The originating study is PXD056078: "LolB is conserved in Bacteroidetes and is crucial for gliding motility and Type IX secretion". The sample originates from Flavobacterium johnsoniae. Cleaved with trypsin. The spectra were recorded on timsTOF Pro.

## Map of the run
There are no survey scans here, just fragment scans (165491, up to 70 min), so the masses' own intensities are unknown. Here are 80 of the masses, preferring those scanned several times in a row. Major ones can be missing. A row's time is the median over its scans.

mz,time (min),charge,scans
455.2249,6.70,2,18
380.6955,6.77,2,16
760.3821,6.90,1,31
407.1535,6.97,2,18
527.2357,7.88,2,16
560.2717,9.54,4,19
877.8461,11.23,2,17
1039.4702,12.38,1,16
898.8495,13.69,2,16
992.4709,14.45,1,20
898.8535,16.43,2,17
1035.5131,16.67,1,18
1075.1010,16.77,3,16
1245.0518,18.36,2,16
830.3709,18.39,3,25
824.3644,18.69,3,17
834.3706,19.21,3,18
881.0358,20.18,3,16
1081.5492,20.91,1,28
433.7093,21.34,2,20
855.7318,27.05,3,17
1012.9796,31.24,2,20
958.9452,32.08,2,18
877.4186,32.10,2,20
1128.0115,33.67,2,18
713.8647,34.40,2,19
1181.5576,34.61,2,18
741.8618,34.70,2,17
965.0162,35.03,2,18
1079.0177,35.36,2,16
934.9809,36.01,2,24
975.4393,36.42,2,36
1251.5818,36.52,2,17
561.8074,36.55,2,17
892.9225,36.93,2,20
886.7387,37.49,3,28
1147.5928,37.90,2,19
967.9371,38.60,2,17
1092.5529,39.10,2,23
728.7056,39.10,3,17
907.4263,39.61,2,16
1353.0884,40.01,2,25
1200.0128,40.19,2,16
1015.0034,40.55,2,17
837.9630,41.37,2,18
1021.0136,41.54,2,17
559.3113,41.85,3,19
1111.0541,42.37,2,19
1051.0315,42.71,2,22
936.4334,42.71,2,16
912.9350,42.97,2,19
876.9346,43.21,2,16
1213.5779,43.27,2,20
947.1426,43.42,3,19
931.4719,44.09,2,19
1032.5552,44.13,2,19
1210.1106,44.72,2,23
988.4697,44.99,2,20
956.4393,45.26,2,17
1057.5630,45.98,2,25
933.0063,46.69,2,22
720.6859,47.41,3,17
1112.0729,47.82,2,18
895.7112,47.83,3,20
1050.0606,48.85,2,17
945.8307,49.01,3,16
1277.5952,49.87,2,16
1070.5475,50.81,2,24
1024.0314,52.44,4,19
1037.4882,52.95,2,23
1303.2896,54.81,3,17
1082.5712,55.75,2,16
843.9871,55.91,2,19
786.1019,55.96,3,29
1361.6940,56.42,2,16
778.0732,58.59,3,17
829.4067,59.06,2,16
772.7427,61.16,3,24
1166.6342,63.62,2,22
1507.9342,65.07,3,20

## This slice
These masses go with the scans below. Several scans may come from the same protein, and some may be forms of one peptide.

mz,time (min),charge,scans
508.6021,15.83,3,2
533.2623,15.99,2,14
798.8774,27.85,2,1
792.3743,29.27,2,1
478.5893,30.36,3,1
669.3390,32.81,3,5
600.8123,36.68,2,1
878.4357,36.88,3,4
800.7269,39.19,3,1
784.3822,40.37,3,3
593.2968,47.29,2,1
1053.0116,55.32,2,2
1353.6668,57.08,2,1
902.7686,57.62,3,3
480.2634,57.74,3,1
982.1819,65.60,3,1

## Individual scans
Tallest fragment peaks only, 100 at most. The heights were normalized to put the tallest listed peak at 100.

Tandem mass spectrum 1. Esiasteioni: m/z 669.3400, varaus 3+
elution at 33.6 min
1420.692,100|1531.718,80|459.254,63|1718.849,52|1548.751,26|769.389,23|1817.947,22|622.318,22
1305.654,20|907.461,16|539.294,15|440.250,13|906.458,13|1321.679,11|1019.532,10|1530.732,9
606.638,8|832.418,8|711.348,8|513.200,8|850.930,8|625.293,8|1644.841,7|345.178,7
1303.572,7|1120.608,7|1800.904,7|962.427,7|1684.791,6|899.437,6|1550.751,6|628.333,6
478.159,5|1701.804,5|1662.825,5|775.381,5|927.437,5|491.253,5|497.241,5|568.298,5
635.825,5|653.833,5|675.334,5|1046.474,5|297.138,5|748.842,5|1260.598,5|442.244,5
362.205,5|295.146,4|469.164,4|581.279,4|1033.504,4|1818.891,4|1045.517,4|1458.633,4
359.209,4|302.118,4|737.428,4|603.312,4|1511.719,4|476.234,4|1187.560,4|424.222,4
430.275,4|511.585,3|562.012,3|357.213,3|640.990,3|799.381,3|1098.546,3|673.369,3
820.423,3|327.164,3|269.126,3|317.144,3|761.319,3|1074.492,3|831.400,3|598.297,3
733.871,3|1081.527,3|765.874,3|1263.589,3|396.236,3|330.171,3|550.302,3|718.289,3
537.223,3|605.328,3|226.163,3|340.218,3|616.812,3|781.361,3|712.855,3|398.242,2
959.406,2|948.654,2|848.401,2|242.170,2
Ranking:
- STVGLQN[Deamidated]GQTIHFYPTNK	0.95
What each peak is: b4-18 at 327.16; b4 at 345.18; y3 at 362.21; VGLQ internal at 398.24; b5-18 at 440.25; y4 at 459.25; y5 at 622.32; b14-17^2 at 765.87; y6 at 769.39; y15-18^2 at 850.93; y7 at 906.46; y8 at 1019.53; y11 at 1305.65; y12 at 1420.69; b14-17 at 1530.73; y13-17 at 1531.72; y13 at 1548.75; y15-17 at 1701.80; y15 at 1718.85; y16-17 at 1800.90; y16 at 1817.95

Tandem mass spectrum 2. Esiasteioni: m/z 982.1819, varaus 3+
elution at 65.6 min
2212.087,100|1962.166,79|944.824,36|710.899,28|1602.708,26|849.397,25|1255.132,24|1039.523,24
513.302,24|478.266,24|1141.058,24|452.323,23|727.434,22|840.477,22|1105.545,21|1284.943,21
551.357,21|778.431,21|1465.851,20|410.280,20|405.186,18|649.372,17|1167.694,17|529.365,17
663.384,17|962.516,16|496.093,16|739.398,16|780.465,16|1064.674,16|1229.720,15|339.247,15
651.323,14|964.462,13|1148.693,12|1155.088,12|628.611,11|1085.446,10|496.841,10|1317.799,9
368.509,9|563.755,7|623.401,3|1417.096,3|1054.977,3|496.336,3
Ranking:
- IAGPVIIAGSLLAAPILMASQNWDDHDR	0.60
What each peak is: b6 at 551.36; y14^2 at 849.40; y8 at 1085.45; y20^2 at 1105.55; y21^2 at 1141.06

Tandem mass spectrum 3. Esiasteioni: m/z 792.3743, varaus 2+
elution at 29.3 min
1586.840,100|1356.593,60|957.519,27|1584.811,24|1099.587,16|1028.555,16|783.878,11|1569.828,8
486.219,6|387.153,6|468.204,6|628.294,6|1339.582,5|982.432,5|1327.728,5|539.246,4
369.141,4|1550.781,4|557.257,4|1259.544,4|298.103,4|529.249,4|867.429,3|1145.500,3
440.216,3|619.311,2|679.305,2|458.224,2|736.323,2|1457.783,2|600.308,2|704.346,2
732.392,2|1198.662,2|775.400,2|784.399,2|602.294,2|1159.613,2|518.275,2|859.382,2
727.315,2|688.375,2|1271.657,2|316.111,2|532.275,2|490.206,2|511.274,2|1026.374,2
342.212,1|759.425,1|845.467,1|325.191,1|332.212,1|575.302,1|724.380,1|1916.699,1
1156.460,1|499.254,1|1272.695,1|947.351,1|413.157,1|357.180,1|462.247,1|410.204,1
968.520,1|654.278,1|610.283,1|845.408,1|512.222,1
Ranking:
- INPNYDYEEDLAK	0.90
What each peak is: b3 at 325.19; y5 at 575.30; b5 at 602.29; y6 at 704.35; y12-17^2 at 727.32; y8 at 982.43; y9 at 1145.50; y10 at 1259.54; y11-17 at 1339.58; y11 at 1356.59
Probably mixed in: EEGAVAAPTAGLHFSK/2 at m/z 792.90, with b4 at 387.15; b5 at 486.22; y4 at 518.28; b6 at 557.26; b7 at 628.29; y6 at 688.38; y9 at 957.52; y10 at 1028.56; y11 at 1099.59; y12 at 1198.66

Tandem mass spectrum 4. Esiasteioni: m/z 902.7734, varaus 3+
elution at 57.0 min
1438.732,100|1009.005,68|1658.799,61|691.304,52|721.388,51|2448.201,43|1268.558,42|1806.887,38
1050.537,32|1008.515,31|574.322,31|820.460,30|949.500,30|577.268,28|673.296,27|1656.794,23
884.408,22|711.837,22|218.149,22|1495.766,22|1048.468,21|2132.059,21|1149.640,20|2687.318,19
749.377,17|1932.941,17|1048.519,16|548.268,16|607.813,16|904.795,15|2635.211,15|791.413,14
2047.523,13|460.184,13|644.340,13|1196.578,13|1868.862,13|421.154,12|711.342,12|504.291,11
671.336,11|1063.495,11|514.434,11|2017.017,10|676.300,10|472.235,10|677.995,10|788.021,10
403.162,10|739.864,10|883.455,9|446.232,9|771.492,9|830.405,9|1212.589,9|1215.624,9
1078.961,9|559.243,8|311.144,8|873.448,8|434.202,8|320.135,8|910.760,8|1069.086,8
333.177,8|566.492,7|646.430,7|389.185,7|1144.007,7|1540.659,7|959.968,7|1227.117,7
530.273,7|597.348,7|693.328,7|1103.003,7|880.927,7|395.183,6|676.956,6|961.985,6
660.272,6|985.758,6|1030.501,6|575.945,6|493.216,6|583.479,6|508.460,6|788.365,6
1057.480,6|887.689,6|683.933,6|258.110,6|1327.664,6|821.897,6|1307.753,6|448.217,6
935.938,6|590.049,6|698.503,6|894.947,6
Ranking:
- EQYGVNPLFYGPQYTEVFAGLDAK	0.99
What each peak is: y2 at 218.15; b2 at 258.11; y3 at 333.18; PQY internal at 389.19; b3-18 at 403.16; YGVN internal at 434.20; b4-18 at 460.18; b5-18 at 559.24; y6 at 574.32; b5 at 577.27; y12^2 at 671.34; b6-18 at 673.30; b6 at 691.30; y13-17^2 at 711.34; y7 at 721.39; y14-17^2 at 739.86; b7 at 788.37; y8 at 820.46; b8-17 at 884.41; y9 at 949.50; y17^2 at 959.97; y18^2 at 1008.52; b9-18 at 1030.50; b9 at 1048.52; y10 at 1050.54; y11-17 at 1196.58; y13 at 1438.73; y14 at 1495.77; b14 at 1656.79; y15 at 1658.80; b16-18 at 1868.86

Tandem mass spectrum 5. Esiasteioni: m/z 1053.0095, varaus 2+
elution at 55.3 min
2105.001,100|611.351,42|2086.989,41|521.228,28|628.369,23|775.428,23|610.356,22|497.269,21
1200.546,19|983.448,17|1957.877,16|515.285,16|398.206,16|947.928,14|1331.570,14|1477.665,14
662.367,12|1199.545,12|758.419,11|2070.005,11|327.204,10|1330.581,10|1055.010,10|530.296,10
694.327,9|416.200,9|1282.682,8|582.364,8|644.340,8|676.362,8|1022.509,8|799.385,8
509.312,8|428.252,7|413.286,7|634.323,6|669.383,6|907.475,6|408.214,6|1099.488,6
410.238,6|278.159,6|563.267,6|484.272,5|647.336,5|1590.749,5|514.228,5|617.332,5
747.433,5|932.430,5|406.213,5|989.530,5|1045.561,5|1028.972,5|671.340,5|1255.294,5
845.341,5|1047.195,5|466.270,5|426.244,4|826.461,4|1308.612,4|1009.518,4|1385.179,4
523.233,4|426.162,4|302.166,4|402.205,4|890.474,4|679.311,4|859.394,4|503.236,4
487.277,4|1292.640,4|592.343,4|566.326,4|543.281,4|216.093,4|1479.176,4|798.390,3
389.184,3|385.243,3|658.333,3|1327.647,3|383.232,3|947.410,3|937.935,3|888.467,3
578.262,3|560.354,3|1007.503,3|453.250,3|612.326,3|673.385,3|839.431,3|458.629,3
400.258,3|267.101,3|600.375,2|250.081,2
Ranking:
- IVNTSLFMTDWYIDQMK	0.99
What each peak is: b3 at 327.20; y3-17 at 389.18; a4 at 400.26; y3 at 406.21; b4-18 at 410.24; b4 at 428.25; b5-18 at 497.27; y4-18 at 503.24; b5 at 515.29; DWYI internal at 578.26; a6 at 600.38; b6-18 at 610.36; b6-17 at 611.35; b6 at 628.37; y5 at 634.32; b7-17 at 758.42; b7 at 775.43; b8-18 at 888.47; y15-18^2 at 937.94; b9-18 at 989.53; y9 at 1199.55; b11 at 1308.61; y10 at 1330.58; y11 at 1477.67; y12 at 1590.75

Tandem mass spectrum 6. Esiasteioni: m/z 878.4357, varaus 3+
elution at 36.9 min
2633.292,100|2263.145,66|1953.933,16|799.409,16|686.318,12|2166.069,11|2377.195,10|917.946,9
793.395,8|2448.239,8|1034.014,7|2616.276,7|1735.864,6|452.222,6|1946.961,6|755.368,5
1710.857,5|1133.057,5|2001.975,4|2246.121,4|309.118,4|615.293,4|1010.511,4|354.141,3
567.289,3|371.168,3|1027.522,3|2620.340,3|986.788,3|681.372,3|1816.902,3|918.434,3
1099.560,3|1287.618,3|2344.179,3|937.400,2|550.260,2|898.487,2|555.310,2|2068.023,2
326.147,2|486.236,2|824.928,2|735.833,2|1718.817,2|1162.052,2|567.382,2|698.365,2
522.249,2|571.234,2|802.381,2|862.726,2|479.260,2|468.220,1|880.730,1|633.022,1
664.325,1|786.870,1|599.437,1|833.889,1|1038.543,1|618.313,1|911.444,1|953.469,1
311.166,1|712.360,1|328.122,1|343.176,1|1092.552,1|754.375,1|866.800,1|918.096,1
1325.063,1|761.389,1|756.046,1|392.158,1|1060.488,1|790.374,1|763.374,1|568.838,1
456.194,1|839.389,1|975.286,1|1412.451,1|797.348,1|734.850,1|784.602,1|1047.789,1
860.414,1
Ranking:
- ANANPVINENKPSDAAEVLAYYNR	0.99
What each peak is: b4-17 at 354.14; b4 at 371.17; y3 at 452.22; b5 at 468.22; b6-17 at 550.26; b6 at 567.29; PSDAAE internal at 571.23; y4 at 615.29; y5 at 686.32; y13^2 at 734.85; y6 at 799.41; y7 at 898.49; y16-18^2 at 911.44; b18^2 at 917.95; y8-17 at 1010.51; y8 at 1027.52; y18^2 at 1034.01; y15 at 1710.86; b17-17 at 1718.82; b18-18 at 1816.90; y17 at 1953.93; b20-17 at 2001.98; y19 at 2166.07; y20-17 at 2246.12; y20 at 2263.15; y21 at 2377.20; y22 at 2448.24; precursor at 2633.29

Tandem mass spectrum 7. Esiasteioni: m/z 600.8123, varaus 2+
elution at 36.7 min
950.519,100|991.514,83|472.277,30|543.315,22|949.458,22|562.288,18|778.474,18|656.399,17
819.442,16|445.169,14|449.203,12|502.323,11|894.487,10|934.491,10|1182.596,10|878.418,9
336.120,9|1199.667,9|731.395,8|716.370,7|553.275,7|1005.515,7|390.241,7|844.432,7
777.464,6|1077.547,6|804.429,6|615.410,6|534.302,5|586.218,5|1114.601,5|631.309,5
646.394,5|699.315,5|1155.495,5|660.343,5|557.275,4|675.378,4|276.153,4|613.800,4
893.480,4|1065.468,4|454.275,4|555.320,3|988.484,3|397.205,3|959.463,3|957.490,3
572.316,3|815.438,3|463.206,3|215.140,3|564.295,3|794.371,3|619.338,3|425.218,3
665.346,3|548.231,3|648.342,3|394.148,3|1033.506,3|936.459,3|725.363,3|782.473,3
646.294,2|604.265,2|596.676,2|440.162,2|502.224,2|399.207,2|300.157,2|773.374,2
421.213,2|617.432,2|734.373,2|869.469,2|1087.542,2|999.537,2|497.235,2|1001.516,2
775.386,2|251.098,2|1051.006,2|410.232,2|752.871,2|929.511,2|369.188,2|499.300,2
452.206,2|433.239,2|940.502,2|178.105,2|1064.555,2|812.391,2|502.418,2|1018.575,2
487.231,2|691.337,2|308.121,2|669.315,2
Ranking:
- SYGDYLIIEK	0.99
What each peak is: b2 at 251.10; y2 at 276.15; b3 at 308.12; YGD internal at 336.12; YLI internal at 390.24; GDYL internal at 449.20; y4 at 502.32; b5 at 586.22; y5 at 615.41; y6 at 778.47; b7-18 at 794.37; b7 at 812.39; y8 at 950.52

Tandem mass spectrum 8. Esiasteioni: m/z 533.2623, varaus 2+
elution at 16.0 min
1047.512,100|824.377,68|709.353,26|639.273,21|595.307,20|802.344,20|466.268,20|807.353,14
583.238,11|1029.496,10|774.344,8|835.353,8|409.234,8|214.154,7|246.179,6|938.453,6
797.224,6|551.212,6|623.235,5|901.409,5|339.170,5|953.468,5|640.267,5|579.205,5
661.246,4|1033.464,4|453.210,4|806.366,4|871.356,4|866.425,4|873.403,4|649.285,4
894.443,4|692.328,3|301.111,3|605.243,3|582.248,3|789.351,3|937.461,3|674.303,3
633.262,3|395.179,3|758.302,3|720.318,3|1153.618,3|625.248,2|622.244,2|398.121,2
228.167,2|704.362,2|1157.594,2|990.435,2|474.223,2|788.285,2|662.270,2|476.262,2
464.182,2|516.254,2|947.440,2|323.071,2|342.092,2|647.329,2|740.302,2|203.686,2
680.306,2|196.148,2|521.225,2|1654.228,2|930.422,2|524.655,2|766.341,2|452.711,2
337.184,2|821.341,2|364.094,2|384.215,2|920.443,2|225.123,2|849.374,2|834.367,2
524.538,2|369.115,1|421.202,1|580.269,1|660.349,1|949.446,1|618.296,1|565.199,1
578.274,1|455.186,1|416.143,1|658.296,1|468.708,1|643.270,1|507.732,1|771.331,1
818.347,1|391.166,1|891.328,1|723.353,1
Ranking:
- QIDNEGYVK	0.99
What each peak is: a2 at 214.15; b2-17 at 225.12; y2 at 246.18; NEG internal at 301.11; b3-18 at 339.17; DNEG internal at 416.14; b4-18 at 453.21; y4 at 466.27; y5-17 at 578.27; b5-18 at 582.25; b5-17 at 583.24; y5 at 595.31; b6-18 at 639.27; y6-17 at 692.33; y6 at 709.35; b7-18 at 802.34; y7-18 at 806.37; y7-17 at 807.35; y7 at 824.38; b8-18 at 901.41; y8-17 at 920.44; y8 at 937.46

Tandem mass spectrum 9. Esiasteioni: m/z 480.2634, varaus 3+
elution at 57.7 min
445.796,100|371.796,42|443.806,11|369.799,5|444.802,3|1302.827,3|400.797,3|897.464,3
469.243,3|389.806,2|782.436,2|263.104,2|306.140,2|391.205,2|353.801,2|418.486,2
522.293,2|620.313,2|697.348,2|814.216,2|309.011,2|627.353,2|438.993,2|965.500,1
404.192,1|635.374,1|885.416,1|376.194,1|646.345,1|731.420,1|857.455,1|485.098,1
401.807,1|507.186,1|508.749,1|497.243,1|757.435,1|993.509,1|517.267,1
Ranking:
- WNIKDFIDFIK	0.90
What each peak is: y4 at 522.29; y5 at 635.37; y6 at 782.44; y7 at 897.46

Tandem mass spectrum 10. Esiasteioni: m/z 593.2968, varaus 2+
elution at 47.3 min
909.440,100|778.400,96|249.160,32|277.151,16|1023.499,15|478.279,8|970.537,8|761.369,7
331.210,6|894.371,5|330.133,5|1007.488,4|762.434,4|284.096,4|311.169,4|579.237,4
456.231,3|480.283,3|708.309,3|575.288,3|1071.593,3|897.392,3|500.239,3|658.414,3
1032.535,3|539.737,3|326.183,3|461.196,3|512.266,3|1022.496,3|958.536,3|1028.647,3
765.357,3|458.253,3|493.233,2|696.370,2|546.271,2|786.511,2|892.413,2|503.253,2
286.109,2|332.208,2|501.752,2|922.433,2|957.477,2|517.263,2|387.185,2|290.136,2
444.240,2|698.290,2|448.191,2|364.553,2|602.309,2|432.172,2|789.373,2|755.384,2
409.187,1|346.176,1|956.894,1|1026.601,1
Ranking:
- YLMWNFVGR	0.99
What each peak is: a2 at 249.16; b2 at 277.15; y3 at 331.21; MWN internal at 432.17; y4 at 478.28; y8-17^2 at 503.25; y5-17 at 575.29; MWNF internal at 579.24; b5 at 708.31; y6-17 at 761.37; y6 at 778.40; y7-17 at 892.41; y7 at 909.44

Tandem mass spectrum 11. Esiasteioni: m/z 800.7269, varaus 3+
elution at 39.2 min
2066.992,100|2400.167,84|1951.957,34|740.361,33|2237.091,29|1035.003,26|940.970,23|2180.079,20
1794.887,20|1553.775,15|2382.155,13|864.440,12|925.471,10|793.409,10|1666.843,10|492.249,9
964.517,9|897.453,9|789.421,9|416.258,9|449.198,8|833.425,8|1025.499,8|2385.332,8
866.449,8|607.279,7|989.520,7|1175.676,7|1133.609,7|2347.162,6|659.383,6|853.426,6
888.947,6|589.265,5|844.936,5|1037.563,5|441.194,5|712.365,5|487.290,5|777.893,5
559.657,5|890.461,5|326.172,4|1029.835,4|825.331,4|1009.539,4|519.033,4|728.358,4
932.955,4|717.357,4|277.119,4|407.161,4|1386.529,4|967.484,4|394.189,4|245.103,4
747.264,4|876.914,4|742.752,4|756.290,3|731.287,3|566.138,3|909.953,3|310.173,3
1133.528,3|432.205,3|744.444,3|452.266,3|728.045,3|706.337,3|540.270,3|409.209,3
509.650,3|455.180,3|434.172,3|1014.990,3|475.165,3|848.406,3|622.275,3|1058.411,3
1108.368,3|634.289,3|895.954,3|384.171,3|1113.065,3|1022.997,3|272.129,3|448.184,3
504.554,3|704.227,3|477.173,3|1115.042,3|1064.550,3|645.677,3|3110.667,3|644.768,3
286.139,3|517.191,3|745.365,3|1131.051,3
Ranking:
- YGIDASQLTEEEYNKATAQLR	0.99
What each peak is: GID internal at 286.14; y3 at 416.26; b4 at 449.20; y4 at 487.29; b6-18 at 589.27; b6 at 607.28; y6 at 659.38; y12-18^2 at 717.36; y14^2 at 833.43; b8 at 848.41; y15-17^2 at 888.95; y15^2 at 897.45; y16^2 at 940.97; y17-18^2 at 967.48; y18-17^2 at 1025.50; y17 at 1951.96; y18 at 2066.99; y19 at 2180.08; y20 at 2237.09; precursor at 2400.17

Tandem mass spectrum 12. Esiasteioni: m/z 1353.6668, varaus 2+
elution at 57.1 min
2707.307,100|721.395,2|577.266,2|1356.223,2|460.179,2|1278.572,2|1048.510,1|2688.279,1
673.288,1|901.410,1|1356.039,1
The same neutral mass as scan 4, at another charge and at about the same time. Recurring here: scan 4's b5, b9 and y7.
Ranking:
- EQYGVNPLFYGPQYTEVFAGLDAK	0.60
What each peak is: b4-18 at 460.18; b5 at 577.27; b6-18 at 673.29; y7 at 721.40; b9 at 1048.51

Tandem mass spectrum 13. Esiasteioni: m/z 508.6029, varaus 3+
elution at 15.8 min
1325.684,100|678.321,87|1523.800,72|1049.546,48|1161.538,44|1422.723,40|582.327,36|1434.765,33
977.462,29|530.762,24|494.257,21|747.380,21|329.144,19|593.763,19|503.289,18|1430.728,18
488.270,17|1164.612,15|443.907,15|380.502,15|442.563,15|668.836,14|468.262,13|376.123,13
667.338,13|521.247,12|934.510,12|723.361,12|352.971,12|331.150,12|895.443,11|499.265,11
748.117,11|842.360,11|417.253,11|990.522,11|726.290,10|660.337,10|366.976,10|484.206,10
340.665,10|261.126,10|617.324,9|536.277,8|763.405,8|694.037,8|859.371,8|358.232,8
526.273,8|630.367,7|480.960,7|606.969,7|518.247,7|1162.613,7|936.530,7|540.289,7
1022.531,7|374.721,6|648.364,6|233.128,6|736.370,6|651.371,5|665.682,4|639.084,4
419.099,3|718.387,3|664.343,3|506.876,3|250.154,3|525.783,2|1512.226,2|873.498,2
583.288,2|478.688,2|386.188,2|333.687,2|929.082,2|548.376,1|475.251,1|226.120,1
Ranking:
- TPYLDKKPNYER	0.99
What each peak is: y5-17^2 at 331.15; y10^3 at 442.56; b4 at 475.25; y5 at 678.32; b6 at 718.39; y7 at 934.51; y8 at 1049.55; y9 at 1162.61; y10 at 1325.68; y11 at 1422.72

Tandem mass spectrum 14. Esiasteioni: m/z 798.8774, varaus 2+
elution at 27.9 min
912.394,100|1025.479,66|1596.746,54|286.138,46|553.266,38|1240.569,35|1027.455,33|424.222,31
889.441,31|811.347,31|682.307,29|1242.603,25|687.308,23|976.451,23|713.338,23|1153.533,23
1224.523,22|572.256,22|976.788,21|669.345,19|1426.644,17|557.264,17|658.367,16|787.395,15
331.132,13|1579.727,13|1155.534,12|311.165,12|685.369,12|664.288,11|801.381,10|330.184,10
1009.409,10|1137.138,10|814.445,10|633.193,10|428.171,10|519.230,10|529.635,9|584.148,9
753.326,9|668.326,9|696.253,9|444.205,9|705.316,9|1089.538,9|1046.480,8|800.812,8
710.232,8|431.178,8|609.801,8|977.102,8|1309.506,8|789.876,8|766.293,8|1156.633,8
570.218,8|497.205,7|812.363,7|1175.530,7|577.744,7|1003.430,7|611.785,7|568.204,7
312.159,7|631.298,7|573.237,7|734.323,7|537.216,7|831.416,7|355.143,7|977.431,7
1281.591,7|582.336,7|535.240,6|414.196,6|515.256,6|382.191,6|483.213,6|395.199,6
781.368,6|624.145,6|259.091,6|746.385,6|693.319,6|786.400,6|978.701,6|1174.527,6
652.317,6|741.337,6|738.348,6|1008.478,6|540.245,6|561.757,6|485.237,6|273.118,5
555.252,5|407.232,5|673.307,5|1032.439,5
Ranking:
- GIDASQLTEEEYNK	0.99
What each peak is: b3 at 286.14; y3 at 424.22; b5 at 444.21; y4 at 553.27; b6-17 at 555.25; y10-18^2 at 611.79; y5-18 at 664.29; b7-17 at 668.33; y5 at 682.31; y12-17^2 at 705.32; b8 at 786.40; precursor-18^2 at 789.88; y6 at 811.35; y7 at 912.39; y8 at 1025.48; b10-17 at 1027.46; y9 at 1153.53; b11-18 at 1155.53; y10 at 1240.57; y12 at 1426.64; precursor at 1596.75

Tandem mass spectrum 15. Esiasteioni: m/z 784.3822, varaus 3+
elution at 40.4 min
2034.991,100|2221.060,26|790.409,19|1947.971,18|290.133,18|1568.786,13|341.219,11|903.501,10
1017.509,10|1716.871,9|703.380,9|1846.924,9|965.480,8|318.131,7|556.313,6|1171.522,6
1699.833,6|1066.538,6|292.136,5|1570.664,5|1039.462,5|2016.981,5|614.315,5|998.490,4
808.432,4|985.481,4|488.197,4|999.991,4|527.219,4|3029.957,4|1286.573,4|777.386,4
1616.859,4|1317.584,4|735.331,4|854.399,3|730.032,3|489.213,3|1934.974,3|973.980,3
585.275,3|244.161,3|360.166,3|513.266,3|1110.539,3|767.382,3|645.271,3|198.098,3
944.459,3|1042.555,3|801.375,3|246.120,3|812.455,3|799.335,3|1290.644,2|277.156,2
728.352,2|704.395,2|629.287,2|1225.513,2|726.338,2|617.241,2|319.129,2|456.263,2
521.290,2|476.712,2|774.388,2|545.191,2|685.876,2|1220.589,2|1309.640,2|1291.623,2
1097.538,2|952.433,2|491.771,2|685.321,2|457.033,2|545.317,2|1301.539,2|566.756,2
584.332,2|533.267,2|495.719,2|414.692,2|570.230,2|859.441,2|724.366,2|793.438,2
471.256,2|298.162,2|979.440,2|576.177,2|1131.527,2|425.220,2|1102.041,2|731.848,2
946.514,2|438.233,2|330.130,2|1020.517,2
Ranking:
- MWSTETGHIQNYISFTNPPK	0.99
What each peak is: y2 at 244.16; a2 at 290.13; b2 at 318.13; y3 at 341.22; y4-17 at 438.23; b4-18 at 488.20; y5 at 556.31; b5-18 at 617.24; y6 at 703.38; y7 at 790.41; y8 at 903.50; y17-17^2 at 965.48; y17^2 at 973.98; y18^2 at 1017.51; y9 at 1066.54; y19-17^2 at 1102.04; y19^2 at 1110.54; b10 at 1171.52; y11-18 at 1290.64; y11-17 at 1291.62; y15-17 at 1699.83; y15 at 1716.87; y18-17 at 2016.98

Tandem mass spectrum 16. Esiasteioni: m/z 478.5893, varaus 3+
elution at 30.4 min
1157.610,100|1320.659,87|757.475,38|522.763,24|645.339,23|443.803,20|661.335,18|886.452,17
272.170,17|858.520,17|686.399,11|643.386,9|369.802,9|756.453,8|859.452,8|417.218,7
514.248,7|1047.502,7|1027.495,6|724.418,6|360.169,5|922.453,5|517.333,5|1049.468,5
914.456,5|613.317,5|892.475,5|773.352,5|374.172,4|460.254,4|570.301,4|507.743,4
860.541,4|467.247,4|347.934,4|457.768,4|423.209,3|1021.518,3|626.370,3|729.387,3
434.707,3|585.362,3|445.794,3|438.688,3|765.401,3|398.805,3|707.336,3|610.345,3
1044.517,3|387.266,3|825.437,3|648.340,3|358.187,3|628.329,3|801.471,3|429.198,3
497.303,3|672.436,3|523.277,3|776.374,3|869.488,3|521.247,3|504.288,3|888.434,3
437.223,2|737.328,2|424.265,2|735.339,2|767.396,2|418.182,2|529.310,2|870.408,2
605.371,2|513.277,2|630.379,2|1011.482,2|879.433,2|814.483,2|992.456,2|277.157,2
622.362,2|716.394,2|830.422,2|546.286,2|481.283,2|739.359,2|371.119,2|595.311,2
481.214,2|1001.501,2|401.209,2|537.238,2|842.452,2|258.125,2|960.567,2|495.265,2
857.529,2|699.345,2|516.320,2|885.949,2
Ranking:
- IYLNERPFEPR	0.99
What each peak is: y2 at 272.17; b2 at 277.16; PFE internal at 374.17; y3 at 401.21; b4 at 504.29; LNER internal at 513.28; y8-17^2 at 514.25; y8^2 at 522.76; y9-18^2 at 570.30; y5 at 645.34; y8-17 at 1027.50; y8 at 1044.52; y9 at 1157.61; y10 at 1320.66

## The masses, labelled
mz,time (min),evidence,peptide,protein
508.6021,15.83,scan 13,TPYLDKKPNYER,DUF2723 domain-containing protein (A0A1M6RAS5)
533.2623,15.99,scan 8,QIDNEGYVK,DUF2723 domain-containing protein (A0A1M6RAS5)
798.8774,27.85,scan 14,GIDASQLTEEEYNK,DUF2723 domain-containing protein (A0A1M6RAS5)
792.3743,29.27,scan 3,INPNYDYEEDLAK,DUF2723 domain-containing protein (A0A1M6RAS5)
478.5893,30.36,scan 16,IYLNERPFEPR,DUF2723 domain-containing protein (A0A1M6RAS5)
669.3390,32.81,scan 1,STVGLQN[Deamidated]GQTIHFYPTNK,DUF2723 domain-containing protein (A0A1M6RAS5)
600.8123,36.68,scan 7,SYGDYLIIEK,DUF2723 domain-containing protein (A0A1M6RAS5)
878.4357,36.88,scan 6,ANANPVINENKPSDAAEVLAYYNR,DUF2723 domain-containing protein (A0A1M6RAS5)
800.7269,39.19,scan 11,YGIDASQLTEEEYNKATAQLR,DUF2723 domain-containing protein (A0A1M6RAS5)
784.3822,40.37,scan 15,MWSTETGHIQNYISFTNPPK,DUF2723 domain-containing protein (A0A1M6RAS5)
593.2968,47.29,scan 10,YLMWNFVGR,DUF2723 domain-containing protein (A0A1M6RAS5)
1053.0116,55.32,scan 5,IVNTSLFMTDWYIDQMK,DUF2723 domain-containing protein (A0A1M6RAS5)
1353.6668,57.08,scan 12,EQYGVNPLFYGPQYTEVFAGLDAK (uncertain),"DUF2723 domain-containing protein (A0A1M6RAS5), if the peptide is right"
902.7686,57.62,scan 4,EQYGVNPLFYGPQYTEVFAGLDAK,DUF2723 domain-containing protein (A0A1M6RAS5)
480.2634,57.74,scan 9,WNIKDFIDFIK,DUF2723 domain-containing protein (A0A1M6RAS5)
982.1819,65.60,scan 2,IAGPVIIAGSLLAAPILMASQNWDDHDR (uncertain),"DUF2723 domain-containing protein (A0A1M6RAS5), if the peptide is right"

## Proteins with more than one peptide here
- Scans 1, 3, 4, 5, 6, 7, 8, 9, 10, 11, 13, 14, 15 and 16: 14 peptides of DUF2723 domain-containing protein (SAMN05444388_101302, A0A1M6RAS5). These scans cover residues 314-373, 404-423, 426-459, 477-485, 489-498, 520-528, 613-623, 735-751, 787-797 and 801-818 of its 1093 residues. Scans 2 and 12 may belong here too.